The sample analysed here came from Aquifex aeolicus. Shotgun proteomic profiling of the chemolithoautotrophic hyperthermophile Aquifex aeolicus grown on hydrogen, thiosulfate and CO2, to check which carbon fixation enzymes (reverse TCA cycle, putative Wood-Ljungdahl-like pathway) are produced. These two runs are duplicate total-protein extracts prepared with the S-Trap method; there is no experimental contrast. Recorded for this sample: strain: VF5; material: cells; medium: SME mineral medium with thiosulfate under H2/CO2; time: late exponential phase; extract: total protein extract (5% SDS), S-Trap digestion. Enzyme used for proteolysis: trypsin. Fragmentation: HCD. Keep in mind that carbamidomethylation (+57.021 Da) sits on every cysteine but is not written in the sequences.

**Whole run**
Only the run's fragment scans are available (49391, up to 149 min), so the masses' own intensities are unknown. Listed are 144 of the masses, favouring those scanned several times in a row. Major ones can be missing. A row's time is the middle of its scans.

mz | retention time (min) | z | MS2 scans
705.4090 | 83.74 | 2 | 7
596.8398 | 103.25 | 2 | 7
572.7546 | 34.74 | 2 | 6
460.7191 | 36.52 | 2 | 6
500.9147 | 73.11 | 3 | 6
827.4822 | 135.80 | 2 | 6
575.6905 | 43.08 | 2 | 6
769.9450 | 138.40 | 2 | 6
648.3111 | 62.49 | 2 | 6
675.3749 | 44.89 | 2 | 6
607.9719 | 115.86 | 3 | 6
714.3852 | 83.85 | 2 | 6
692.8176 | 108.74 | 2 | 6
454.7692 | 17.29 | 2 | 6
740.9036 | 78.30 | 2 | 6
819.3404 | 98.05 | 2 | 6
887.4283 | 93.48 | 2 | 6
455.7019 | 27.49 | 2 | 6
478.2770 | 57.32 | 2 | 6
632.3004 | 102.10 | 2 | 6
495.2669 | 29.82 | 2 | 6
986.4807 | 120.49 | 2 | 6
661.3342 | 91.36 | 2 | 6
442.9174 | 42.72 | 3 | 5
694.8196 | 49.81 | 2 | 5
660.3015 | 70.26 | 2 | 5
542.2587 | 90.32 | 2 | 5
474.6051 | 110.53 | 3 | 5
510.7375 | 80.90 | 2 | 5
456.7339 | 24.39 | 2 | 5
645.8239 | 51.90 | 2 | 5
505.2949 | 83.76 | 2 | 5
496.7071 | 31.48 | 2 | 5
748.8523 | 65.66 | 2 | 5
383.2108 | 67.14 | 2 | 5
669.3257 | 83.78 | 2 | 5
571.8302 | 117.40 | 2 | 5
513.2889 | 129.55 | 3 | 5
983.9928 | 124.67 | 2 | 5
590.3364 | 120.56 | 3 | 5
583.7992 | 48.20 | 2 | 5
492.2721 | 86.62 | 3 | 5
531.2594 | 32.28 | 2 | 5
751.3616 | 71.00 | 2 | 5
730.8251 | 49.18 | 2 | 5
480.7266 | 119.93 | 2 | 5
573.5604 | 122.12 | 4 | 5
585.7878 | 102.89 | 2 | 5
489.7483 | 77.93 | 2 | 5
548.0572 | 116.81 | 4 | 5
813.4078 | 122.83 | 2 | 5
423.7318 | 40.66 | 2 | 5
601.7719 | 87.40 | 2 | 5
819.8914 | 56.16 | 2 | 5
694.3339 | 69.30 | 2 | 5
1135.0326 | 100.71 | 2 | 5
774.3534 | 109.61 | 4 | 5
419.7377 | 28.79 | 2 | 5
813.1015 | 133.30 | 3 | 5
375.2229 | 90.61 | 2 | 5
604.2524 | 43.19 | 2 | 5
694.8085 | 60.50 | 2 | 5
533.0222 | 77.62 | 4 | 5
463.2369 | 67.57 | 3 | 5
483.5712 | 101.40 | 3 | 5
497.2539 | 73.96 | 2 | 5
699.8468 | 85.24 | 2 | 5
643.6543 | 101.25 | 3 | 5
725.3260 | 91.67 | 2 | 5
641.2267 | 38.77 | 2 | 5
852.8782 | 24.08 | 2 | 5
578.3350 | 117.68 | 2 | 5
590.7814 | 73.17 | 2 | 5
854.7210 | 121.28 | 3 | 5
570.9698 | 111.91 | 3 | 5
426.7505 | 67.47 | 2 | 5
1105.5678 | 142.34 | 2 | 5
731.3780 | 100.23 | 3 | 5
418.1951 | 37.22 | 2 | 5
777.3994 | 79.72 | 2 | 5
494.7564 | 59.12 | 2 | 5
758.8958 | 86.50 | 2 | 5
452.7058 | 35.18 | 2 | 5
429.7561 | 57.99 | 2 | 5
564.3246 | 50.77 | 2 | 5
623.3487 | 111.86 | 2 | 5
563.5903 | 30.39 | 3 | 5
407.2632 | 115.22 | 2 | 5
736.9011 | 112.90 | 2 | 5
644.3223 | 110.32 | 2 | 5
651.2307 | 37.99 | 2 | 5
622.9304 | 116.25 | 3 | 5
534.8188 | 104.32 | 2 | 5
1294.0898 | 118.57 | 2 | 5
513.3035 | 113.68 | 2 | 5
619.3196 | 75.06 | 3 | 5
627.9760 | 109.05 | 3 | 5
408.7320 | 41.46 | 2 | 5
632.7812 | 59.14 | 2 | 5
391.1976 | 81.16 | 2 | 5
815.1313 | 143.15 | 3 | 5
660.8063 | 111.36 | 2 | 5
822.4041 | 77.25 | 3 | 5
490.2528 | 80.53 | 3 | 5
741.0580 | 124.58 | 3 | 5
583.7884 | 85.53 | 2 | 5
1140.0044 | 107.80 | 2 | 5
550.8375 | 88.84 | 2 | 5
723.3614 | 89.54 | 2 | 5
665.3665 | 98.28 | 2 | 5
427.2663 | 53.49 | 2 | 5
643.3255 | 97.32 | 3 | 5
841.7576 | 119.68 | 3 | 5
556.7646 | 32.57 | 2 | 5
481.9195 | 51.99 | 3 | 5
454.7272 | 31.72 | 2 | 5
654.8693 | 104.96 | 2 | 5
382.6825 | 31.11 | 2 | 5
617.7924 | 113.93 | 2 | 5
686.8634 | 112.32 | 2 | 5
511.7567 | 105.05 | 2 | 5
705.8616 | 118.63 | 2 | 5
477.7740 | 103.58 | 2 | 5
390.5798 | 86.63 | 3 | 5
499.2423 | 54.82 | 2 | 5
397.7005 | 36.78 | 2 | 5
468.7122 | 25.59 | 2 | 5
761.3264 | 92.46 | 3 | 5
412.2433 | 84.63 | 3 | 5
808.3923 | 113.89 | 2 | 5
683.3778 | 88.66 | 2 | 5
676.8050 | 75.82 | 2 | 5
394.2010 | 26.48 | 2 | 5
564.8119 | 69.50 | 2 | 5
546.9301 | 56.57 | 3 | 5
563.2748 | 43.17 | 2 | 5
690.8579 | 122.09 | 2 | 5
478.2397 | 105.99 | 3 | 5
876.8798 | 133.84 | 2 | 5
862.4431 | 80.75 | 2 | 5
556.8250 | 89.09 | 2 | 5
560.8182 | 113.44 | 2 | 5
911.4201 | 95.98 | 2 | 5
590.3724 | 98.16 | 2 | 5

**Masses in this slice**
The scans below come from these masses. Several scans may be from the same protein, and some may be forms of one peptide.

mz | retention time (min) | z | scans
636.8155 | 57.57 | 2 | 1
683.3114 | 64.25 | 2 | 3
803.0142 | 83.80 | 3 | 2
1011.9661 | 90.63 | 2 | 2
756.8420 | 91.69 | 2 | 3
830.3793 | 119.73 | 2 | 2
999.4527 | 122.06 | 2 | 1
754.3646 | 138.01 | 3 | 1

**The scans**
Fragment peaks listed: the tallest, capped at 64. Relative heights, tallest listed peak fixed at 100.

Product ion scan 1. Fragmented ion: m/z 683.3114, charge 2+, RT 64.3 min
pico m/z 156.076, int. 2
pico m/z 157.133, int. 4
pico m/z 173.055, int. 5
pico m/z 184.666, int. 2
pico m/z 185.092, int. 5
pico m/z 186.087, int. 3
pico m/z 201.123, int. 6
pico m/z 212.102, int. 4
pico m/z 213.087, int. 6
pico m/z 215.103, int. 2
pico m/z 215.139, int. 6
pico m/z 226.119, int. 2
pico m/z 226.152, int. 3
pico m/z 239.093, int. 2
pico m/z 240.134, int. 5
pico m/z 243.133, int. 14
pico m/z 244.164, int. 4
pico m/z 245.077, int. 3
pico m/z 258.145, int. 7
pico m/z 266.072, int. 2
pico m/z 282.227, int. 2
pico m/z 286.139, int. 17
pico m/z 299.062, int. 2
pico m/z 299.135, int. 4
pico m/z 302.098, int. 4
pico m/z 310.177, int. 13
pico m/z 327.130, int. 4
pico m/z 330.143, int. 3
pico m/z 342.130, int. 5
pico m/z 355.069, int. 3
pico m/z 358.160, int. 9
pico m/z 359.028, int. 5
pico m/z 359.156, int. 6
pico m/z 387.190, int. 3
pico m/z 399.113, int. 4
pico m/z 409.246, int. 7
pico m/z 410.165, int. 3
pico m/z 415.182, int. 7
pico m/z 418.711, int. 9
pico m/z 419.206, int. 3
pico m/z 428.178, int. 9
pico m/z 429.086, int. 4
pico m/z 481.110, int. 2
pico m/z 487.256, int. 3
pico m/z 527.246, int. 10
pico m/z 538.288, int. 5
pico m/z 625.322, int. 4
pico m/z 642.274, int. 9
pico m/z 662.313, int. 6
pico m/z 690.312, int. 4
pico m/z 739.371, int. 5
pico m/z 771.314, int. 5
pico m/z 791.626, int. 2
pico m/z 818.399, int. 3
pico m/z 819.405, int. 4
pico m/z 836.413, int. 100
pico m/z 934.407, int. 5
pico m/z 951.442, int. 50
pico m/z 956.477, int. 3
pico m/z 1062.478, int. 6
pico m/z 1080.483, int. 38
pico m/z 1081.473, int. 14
Leading candidate: GDIEDPNSEVYK, probability 99%
Ion assignments: 173.055 b2+, 185.092 int(DP-CO), 212.102 int(PN), 213.087 int(DP), 215.139 int(IE-CO), 243.133 int(IE), 245.077 int(ED), 258.145 a3+, 286.139 b3+, 299.135 int(PNS), 310.177 y2+, 327.130 int(DPN), 342.130 int(EDP), 358.160 int(DIE), 387.190 a4+, 409.246 y3+, 415.182 b4+, 418.711 y7++, 428.178 int(PNSE), 527.246 int(PNSEV), 538.288 y4+, 625.322 y5+, 690.312 int(PNSEVY), 818.399 y7-H2O+, 836.413 y7+, 934.407 y8-NH3+, 951.442 y8+, 1062.478 y9-H2O+, 1080.483 y9+

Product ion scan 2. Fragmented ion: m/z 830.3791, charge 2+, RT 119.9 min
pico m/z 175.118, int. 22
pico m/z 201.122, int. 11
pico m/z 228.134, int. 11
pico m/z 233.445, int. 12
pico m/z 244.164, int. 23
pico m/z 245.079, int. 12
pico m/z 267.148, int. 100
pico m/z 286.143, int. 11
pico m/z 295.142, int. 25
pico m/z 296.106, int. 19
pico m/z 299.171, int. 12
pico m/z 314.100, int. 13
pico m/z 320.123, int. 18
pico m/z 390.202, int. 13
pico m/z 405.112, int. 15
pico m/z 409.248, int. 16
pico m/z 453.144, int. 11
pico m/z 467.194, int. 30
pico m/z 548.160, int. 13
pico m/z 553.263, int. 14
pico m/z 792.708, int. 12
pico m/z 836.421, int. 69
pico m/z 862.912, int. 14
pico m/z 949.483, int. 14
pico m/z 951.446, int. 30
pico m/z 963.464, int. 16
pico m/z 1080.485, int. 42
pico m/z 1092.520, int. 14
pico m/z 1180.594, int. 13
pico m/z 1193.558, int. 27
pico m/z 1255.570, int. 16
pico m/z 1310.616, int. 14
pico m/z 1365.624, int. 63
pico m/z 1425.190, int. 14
Relative to scan 1, this peptide measures about 294.14 Da heavier. The peaks in common include scan 1's y3+, y7+, y8+ and y9+. Moved by the same mass: that scan's b2+ to 467.194 (b4+ here).
Leading candidate: FFGDIEDPNSEVYK, probability 90%
Ion assignments: 245.079 int(ED), 267.148 a2+, 286.143 int(GDI), 295.142 b2+, 320.123 int(FGD), 409.248 y3+, 467.194 b4+, 836.421 y7+, 951.446 y8+, 1080.485 y9+, 1193.558 y10+, 1365.624 y12+

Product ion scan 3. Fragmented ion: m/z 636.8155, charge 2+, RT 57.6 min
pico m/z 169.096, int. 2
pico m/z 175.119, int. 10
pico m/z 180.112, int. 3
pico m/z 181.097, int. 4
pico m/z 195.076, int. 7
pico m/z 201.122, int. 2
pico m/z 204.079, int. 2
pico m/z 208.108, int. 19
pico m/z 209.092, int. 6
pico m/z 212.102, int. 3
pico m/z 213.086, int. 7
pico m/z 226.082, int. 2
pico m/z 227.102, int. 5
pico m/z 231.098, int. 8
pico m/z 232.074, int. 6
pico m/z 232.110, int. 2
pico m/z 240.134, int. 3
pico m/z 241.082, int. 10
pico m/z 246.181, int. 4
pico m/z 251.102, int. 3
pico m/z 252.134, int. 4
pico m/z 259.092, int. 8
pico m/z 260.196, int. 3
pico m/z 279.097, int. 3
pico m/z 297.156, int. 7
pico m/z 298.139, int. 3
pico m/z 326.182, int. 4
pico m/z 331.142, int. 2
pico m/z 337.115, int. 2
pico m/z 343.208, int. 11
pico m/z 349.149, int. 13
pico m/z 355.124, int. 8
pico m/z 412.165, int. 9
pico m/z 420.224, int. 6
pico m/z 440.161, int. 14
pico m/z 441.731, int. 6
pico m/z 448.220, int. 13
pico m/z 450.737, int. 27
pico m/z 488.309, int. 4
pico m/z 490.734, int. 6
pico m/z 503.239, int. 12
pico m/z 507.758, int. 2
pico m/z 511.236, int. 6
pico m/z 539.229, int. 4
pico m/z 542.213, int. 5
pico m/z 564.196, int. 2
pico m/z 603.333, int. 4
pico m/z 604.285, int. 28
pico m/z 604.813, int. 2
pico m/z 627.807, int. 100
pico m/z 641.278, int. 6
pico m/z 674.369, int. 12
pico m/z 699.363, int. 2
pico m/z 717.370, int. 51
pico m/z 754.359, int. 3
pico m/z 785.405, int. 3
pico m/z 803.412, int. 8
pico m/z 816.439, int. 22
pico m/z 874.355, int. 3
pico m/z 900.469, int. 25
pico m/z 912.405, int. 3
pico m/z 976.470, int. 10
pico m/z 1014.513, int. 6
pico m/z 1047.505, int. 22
Leading candidate: QPACVLTCPAR, probability 99%
Ion assignments: 169.096 int(PA), 175.119 y1+, 204.079 int(AC-CO), 208.108 b2-H2O+, 209.092 b2-NH3+, 232.074 int(AC), 297.156 b3+, 326.182 y3-NH3+, 331.142 int(ACV), 343.208 y3+, 440.161 b4-NH3+, 503.239 y4+, 539.229 b5-NH3+, 604.285 y5+, 627.807 precursor-H2O++, 699.363 y6-H2O+, 717.370 y6+, 816.439 y7+, 912.405 b8-H2O+, 976.470 y8+, 1047.505 y9+
Probable co-eluting peptide: EENPEADEVIK [z=2] - 259.092 b2+, 260.196 y2+, 488.309 y4+, 603.333 y5+, 674.369 y6+, 803.412 y7+, 900.469 y8+, 1014.513 y9+

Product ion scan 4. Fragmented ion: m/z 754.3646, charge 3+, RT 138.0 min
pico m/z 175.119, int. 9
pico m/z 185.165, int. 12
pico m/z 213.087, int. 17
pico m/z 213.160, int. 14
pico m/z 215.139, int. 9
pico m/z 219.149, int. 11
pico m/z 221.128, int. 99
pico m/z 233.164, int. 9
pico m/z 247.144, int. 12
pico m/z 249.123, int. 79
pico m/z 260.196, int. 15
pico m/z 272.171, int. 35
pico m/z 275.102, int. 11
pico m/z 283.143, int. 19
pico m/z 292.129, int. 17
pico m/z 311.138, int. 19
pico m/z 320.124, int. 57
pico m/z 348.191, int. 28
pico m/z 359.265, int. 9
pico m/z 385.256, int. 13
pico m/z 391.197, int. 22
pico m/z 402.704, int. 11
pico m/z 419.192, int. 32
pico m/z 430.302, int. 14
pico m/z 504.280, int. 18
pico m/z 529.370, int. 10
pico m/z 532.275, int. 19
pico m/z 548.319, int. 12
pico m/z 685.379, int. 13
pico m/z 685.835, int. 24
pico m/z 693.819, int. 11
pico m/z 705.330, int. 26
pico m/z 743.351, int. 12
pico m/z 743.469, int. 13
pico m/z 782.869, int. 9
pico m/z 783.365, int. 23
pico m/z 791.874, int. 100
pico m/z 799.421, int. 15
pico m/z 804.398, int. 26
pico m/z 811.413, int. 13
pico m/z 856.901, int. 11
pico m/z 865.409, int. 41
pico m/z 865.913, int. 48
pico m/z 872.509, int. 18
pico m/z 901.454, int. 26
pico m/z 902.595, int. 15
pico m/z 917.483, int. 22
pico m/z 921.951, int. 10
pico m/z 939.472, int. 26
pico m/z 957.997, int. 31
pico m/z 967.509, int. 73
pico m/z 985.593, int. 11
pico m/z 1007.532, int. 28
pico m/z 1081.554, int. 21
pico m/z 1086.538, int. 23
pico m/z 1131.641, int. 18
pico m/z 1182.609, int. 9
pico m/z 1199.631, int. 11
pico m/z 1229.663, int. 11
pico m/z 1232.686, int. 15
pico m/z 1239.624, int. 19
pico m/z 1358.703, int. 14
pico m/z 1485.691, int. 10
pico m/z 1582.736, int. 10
Leading candidate: N(+0.98)GFVLFPDMGTNPANHYLPR, probability 95%
Ion assignments: 175.119 y1+, 185.165 int(VL-CO), 213.087 int(PD), 213.160 int(VL), 219.149 int(FV-CO), 247.144 int(FV), 272.171 y2+, 283.143 int(NPA), 292.129 a3+, 320.124 b3+, 385.256 y3+, 391.197 a4+, 419.192 b4+, 504.280 a5+, 532.275 b5+, 548.319 y4+, 685.379 y5+, 685.835 y12++, 743.351 y13++, 782.869 y14-H2O++, 783.365 y14-NH3++, 791.874 y14++, 799.421 y6+, 856.901 y15-NH3++, 865.409 y15++, 865.913 y15++ isotope, 921.951 y16++, 967.509 y8+, 1081.554 y9+, 1182.609 y10+, 1239.624 y11+, 1485.691 y13+, 1582.736 y14+

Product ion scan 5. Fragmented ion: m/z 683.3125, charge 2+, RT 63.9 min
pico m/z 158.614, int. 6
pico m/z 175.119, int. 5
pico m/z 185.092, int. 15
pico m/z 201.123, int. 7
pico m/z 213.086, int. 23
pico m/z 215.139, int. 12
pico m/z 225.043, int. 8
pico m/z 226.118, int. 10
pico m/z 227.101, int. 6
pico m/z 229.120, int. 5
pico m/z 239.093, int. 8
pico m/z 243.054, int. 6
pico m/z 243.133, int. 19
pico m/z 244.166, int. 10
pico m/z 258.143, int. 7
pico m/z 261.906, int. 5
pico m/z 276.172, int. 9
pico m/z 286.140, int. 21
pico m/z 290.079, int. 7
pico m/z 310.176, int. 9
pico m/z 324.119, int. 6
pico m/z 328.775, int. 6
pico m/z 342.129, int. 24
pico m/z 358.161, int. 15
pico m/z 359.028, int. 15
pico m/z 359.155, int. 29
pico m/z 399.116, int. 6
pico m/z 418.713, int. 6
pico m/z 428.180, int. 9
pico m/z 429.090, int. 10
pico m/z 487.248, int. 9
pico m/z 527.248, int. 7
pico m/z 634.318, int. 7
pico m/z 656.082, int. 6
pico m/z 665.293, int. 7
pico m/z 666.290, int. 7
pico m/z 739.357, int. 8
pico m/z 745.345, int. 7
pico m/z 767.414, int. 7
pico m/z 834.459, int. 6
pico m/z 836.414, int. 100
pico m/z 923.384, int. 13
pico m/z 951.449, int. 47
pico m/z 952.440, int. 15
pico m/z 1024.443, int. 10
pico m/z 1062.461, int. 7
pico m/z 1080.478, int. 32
The same precursor as scan 1 and at about the same time. The peaks in common include that scan's b3+, y2+, y7+, y7++, y8+ and y9+.
Leading candidate: GDIEDPNSEVYK, probability 85%; or another sequence or form, probability 15%
Ion assignments: 258.143 a3+, 286.140 b3+, 310.176 y2+, 324.119 int(EDP-H2O), 342.129 int(EDP), 358.161 int(DIE), 418.713 y7++, 428.180 int(PNSE), 527.248 int(PNSEV), 739.357 y6+, 836.414 y7+, 951.449 y8+, 1062.461 y9-H2O+, 1080.478 y9+

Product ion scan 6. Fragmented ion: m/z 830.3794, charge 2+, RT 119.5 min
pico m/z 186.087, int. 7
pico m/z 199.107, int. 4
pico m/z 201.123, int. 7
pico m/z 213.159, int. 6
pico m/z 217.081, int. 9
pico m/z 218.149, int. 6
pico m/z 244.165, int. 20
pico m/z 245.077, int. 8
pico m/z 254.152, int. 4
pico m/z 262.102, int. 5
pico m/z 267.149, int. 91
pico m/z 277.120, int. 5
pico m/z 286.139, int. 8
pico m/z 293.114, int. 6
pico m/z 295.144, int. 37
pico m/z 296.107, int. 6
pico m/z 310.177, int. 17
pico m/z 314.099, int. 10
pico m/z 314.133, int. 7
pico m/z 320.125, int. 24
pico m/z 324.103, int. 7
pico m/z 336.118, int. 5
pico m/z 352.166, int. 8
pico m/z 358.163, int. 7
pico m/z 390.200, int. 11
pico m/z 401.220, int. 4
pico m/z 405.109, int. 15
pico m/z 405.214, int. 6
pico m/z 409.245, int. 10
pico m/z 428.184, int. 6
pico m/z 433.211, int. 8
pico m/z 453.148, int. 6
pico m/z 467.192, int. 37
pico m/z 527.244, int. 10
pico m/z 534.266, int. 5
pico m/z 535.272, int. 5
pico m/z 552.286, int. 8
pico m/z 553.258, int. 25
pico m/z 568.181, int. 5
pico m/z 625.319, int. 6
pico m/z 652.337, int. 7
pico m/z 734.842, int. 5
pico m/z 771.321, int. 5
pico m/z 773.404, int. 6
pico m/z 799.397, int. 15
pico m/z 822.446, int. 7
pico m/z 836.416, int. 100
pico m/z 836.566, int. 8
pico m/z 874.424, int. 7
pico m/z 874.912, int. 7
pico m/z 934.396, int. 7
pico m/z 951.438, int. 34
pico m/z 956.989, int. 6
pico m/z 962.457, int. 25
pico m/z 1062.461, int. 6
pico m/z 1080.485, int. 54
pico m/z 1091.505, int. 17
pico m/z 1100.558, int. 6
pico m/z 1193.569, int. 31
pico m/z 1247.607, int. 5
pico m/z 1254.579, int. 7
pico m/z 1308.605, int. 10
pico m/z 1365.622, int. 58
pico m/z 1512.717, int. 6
The same precursor as scan 2 and at about the same time. The peaks in common include that scan's b2+, b4+, y3+, y7+, y8+, y9+, y10+ and y12+.
Leading candidate: FFGDIEDPNSEVYK, probability 99%
Ion assignments: 217.081 int(SE), 245.077 int(ED), 267.149 a2+, 286.139 int(GDI), 295.144 b2+, 310.177 y2+, 320.125 int(FGD), 352.166 b3+, 358.163 int(DIE), 409.245 y3+, 433.211 int(FGDI), 467.192 b4+, 527.244 int(PNSEV), 625.319 y5+, 836.416 y7+, 951.438 y8+, 1080.485 y9+, 1193.569 y10+, 1308.605 y11+, 1365.622 y12+

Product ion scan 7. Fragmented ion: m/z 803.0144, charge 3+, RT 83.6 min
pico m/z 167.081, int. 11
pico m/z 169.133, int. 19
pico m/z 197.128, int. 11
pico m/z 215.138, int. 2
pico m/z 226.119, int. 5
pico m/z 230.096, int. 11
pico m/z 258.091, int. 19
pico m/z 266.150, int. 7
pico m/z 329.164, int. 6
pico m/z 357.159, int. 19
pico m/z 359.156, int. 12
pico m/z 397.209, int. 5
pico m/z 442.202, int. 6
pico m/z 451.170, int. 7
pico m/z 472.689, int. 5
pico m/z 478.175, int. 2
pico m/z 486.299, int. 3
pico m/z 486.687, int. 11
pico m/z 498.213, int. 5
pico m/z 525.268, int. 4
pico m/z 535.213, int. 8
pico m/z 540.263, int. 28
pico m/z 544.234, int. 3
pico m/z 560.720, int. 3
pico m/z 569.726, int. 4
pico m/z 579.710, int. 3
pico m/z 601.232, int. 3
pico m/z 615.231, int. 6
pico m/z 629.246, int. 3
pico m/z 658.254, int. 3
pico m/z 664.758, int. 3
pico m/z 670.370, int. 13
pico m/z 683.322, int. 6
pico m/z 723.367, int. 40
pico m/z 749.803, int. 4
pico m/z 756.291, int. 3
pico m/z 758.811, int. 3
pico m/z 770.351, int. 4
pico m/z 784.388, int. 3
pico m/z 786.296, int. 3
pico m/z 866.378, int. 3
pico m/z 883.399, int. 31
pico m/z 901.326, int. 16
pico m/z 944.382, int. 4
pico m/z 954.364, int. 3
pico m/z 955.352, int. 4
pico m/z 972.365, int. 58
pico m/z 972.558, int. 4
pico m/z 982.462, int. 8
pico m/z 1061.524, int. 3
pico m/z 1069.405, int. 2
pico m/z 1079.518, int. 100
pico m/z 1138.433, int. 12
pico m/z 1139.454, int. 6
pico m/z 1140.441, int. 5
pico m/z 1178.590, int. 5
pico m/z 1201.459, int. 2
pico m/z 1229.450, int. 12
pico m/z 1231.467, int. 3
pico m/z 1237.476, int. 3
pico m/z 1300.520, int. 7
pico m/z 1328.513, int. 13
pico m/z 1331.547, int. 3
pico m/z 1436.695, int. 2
Leading candidate: SCLHCQDAPCVPVCPTGASYK, probability 99%
Ion assignments: 169.133 int(VP-CO), 197.128 int(VP), 230.096 int(PC-CO), 258.091 int(PC), 357.159 int(PCV), 397.209 y3+, 442.202 y8++, 451.170 b7++, 478.175 b8-NH3++, 486.687 b8++, 498.213 b4+, 525.268 y5+, 535.213 b9++, 540.263 y10++, 615.231 b10++, 664.758 b11++, 723.367 y7+, 786.296 b6+, 866.378 y8-NH3+, 883.399 y8+, 901.326 b7+, 954.364 b8-H2O+, 955.352 b8-NH3+, 972.365 b8+, 982.462 y9+, 1079.518 y10+, 1178.590 y11+, 1201.459 a10+, 1229.450 b10+, 1300.520 a11+, 1328.513 b11+

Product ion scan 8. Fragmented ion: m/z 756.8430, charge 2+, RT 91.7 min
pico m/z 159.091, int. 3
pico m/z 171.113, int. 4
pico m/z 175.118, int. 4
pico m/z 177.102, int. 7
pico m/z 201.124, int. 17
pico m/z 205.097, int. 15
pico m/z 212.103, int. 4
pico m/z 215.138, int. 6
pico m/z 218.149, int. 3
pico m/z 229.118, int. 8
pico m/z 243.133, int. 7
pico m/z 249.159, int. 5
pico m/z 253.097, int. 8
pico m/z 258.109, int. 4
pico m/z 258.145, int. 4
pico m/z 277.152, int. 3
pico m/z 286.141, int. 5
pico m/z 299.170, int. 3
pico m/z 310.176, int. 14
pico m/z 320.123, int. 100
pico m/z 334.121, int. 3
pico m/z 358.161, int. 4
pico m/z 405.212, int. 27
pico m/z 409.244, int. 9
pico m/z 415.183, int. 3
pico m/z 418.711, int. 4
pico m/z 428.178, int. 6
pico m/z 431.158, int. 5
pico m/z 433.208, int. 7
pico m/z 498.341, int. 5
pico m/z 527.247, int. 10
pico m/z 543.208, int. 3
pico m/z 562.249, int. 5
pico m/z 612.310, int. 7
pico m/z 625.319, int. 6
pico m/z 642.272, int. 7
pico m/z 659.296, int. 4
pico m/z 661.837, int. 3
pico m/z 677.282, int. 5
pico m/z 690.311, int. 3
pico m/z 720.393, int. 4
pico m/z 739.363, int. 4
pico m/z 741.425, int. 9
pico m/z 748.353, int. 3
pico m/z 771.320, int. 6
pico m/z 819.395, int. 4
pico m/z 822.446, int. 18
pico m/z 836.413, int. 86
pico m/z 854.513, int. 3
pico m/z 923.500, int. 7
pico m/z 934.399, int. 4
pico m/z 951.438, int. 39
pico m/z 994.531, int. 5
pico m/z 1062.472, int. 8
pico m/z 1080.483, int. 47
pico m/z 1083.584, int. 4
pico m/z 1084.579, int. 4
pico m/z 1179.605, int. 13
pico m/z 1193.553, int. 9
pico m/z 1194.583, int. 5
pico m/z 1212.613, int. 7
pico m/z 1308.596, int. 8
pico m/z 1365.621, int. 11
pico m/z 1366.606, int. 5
Relative to scan 5, this peptide measures about 147.06 Da heavier. The peaks in common include that scan's y2+, y6+, y7+, y7++, y8+ and y9+. Moved by the same mass: scan 5's b3+ to 433.208 (b4+ here).
Leading candidate: FGDIEDPNSEVYK, probability 99%
Ion assignments: 177.102 a2+, 201.124 int(DI-CO), 205.097 b2+, 212.103 int(PN), 215.138 int(IE-CO), 229.118 int(DI), 243.133 int(IE), 286.141 int(GDI), 310.176 y2+, 320.123 b3+, 358.161 int(DIE), 405.212 a4+, 409.244 y3+, 415.183 int(GDIE), 418.711 y7++, 428.178 int(PNSE), 433.208 b4+, 527.247 int(PNSEV), 562.249 b5+, 625.319 y5+, 677.282 b6+, 690.311 int(PNSEVY), 739.363 y6+, 819.395 y7-NH3+, 836.413 y7+, 951.438 y8+, 1062.472 y9-H2O+, 1080.483 y9+, 1308.596 y11+, 1365.621 y12+

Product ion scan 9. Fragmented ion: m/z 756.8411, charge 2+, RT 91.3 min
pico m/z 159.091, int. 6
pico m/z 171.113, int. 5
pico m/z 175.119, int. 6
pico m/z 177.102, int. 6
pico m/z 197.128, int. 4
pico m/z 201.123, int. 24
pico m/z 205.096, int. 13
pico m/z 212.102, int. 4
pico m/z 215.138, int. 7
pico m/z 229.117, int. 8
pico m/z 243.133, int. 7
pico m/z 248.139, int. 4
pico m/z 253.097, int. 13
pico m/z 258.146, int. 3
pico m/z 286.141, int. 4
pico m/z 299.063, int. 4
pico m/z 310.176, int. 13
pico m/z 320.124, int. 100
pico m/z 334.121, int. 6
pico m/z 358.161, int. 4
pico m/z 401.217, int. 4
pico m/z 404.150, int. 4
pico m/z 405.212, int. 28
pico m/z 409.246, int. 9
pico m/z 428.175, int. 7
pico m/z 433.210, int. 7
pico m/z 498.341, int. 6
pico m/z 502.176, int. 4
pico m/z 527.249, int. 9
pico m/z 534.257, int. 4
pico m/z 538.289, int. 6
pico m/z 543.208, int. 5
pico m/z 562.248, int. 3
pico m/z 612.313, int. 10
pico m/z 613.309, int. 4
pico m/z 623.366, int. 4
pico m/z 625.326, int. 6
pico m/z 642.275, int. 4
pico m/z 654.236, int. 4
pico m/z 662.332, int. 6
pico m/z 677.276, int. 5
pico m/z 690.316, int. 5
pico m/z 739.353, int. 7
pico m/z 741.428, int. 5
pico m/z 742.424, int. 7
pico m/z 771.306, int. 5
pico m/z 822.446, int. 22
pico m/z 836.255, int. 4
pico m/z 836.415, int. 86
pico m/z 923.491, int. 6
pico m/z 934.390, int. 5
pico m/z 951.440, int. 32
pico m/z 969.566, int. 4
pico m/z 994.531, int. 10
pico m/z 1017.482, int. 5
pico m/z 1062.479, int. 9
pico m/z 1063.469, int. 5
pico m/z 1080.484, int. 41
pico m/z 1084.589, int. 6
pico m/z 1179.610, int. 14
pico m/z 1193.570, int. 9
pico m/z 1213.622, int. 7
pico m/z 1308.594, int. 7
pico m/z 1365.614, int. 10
The same precursor as scan 8 and at about the same time. The peaks in common include that scan's y3+, y5+, y6+, y7+, y8+, y9+, y11+ and y12+.
Leading candidate: FGDIEDPNSEVYK, probability 90%
Ion assignments: 177.102 a2+, 201.123 int(DI-CO), 205.096 b2+, 212.102 int(PN), 215.138 int(IE-CO), 229.117 int(DI), 243.133 int(IE), 286.141 int(GDI), 310.176 y2+, 320.124 b3+, 358.161 int(DIE), 405.212 a4+, 409.246 y3+, 428.175 int(PNSE), 433.210 b4+, 527.249 int(PNSEV), 534.257 a5+, 538.289 y4+, 562.248 b5+, 625.326 y5+, 677.276 b6+, 739.353 y6+, 836.415 y7+, 951.440 y8+, 1062.479 y9-H2O+, 1063.469 y9-NH3+, 1080.484 y9+, 1193.570 y10+, 1308.594 y11+, 1365.614 y12+

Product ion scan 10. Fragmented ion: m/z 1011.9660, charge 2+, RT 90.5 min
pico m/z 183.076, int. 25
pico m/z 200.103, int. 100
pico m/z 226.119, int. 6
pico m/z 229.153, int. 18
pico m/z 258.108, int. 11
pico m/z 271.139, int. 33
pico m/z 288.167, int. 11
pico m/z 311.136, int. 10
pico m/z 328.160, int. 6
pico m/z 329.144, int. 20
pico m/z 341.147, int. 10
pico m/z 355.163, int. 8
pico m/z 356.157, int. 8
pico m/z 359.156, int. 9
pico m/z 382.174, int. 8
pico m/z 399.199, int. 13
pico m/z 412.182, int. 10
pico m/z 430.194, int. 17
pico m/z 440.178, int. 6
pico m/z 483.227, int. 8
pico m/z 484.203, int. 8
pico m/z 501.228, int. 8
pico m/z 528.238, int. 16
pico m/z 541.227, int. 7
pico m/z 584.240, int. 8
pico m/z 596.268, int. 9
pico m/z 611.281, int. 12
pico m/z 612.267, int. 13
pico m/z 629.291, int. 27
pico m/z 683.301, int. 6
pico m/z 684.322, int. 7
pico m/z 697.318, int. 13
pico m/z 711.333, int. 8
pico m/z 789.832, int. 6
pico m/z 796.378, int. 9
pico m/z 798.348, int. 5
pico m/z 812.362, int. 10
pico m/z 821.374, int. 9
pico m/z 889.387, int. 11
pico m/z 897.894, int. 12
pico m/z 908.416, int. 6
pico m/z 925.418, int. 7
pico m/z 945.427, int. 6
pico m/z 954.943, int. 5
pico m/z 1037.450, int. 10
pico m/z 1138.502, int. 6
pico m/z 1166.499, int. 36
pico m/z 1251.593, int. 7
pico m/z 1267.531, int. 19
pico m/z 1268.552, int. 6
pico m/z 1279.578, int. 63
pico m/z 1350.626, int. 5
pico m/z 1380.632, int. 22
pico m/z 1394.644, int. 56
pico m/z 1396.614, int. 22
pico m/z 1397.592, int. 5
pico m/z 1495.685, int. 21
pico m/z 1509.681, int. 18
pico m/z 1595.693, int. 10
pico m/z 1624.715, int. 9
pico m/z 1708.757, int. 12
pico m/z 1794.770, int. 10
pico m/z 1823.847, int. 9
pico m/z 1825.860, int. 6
Leading candidate: AQAQETPQEEVTHSEELP, probability 90%
Ion assignments: 183.076 b2-NH3+, 200.103 b2+, 226.119 int(PQ), 229.153 y2+, 258.108 int(QE), 271.139 b3+, 311.136 int(AQE-H2O), 328.160 int(QAQ), 329.144 int(AQE), 341.147 int(QET-H2O), 355.163 int(PQE), 359.156 int(QET), 382.174 b4-NH3+, 399.199 b4+, 430.194 int(AQET), 484.203 int(PQEE), 528.238 b5+, 611.281 b6-H2O+, 612.267 b6-NH3+, 629.291 b6+, 684.322 int(PQEEVT), 711.333 y6+, 889.387 b16-NH3++, 897.894 b16++, 945.427 b17-H2O++, 1279.578 y11-H2O+, 1394.644 y12+, 1495.685 y13+, 1624.715 y14+, 1794.770 b16+, 1823.847 y16+

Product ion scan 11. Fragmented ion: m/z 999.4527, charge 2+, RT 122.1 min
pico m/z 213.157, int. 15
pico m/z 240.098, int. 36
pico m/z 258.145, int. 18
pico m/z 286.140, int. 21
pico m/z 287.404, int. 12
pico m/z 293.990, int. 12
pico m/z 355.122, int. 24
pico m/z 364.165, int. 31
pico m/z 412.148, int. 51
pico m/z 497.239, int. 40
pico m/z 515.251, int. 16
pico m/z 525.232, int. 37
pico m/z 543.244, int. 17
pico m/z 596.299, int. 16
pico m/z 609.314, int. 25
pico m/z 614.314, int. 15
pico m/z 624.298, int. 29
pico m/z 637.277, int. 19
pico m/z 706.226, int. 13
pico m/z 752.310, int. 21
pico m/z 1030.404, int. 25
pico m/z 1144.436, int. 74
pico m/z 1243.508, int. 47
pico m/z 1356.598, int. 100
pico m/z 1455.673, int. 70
Leading candidate: EQDGIVLVNYDDCIGCK, probability 99%
Ion assignments: 240.098 b2-H2O+, 286.140 int(DGI), 355.122 b3-H2O+, 364.165 y3+, 412.148 b4-H2O+, 515.251 a5+, 525.232 b5-H2O+, 543.244 b5+, 624.298 b6-H2O+, 637.277 y5+, 752.310 y6+, 1030.404 y8+, 1144.436 y9+, 1243.508 y10+, 1356.598 y11+, 1455.673 y12+

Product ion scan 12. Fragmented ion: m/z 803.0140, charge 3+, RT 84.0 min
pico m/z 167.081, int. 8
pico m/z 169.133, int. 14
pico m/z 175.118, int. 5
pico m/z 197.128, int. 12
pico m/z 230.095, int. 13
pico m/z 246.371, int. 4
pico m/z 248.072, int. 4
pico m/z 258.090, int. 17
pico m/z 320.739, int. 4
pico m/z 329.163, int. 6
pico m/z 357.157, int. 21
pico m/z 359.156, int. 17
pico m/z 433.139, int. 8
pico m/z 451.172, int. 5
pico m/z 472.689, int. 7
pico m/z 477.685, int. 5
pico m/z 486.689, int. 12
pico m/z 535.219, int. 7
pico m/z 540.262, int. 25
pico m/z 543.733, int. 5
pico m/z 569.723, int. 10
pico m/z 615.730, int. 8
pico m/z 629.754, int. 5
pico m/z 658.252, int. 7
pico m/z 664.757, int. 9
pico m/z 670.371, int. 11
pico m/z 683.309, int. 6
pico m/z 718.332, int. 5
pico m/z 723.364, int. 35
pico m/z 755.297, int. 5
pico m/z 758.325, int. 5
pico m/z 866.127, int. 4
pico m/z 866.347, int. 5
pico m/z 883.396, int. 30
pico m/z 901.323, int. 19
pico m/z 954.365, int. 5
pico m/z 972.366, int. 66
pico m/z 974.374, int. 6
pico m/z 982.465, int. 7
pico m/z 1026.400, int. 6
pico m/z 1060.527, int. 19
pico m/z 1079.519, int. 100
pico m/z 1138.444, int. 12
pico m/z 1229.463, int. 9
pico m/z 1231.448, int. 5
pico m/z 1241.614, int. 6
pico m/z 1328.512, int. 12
Same precursor as scan 7 and at about the same time. Shared peaks include that scan's b10+, b11+, b11++, y7+, y8+, y9+, y10+ and y10++.
Leading candidate: SCLHCQDAPCVPVCPTGASYK, probability 99%
Ion assignments: 169.133 int(VP-CO), 197.128 int(VP), 230.095 int(PC-CO), 248.072 b2+, 258.090 int(PC), 357.157 int(PCV), 451.172 b7++, 477.685 b8-H2O++, 486.689 b8++, 535.219 b9++, 540.262 y10++, 658.252 b5+, 664.757 b11++, 718.332 y13++, 723.364 y7+, 883.396 y8+, 901.323 b7+, 954.365 b8-H2O+, 972.366 b8+, 982.465 y9+, 1079.519 y10+, 1229.463 b10+, 1328.512 b11+

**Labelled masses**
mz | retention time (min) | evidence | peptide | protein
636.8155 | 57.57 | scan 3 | QPACVLTCPAR | dmsB1
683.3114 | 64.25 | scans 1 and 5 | GDIEDPNSEVYK | dmsB1
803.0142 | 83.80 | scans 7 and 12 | SCLHCQDAPCVPVCPTGASYK | dmsB1
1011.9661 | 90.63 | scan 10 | AQAQETPQEEVTHSEELP | dmsB1
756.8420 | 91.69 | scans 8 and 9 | FGDIEDPNSEVYK | dmsB1
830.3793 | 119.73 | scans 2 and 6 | FFGDIEDPNSEVYK | dmsB1
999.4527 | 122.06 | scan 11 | EQDGIVLVNYDDCIGCK | dmsB1
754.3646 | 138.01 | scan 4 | N(+0.98)GFVLFPDMGTNPANHYLPR | dmsB1

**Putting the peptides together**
- Scans 1, 2, 3, 4, 5, 6, 7, 8, 9, 10, 11 and 12: 8 peptides of DMSO reductase chain B (dmsB1, O67279). These scans cover residues 72-92, 94-110, 151-161, 164-177, 183-202 and 237-254 of its 254 residues.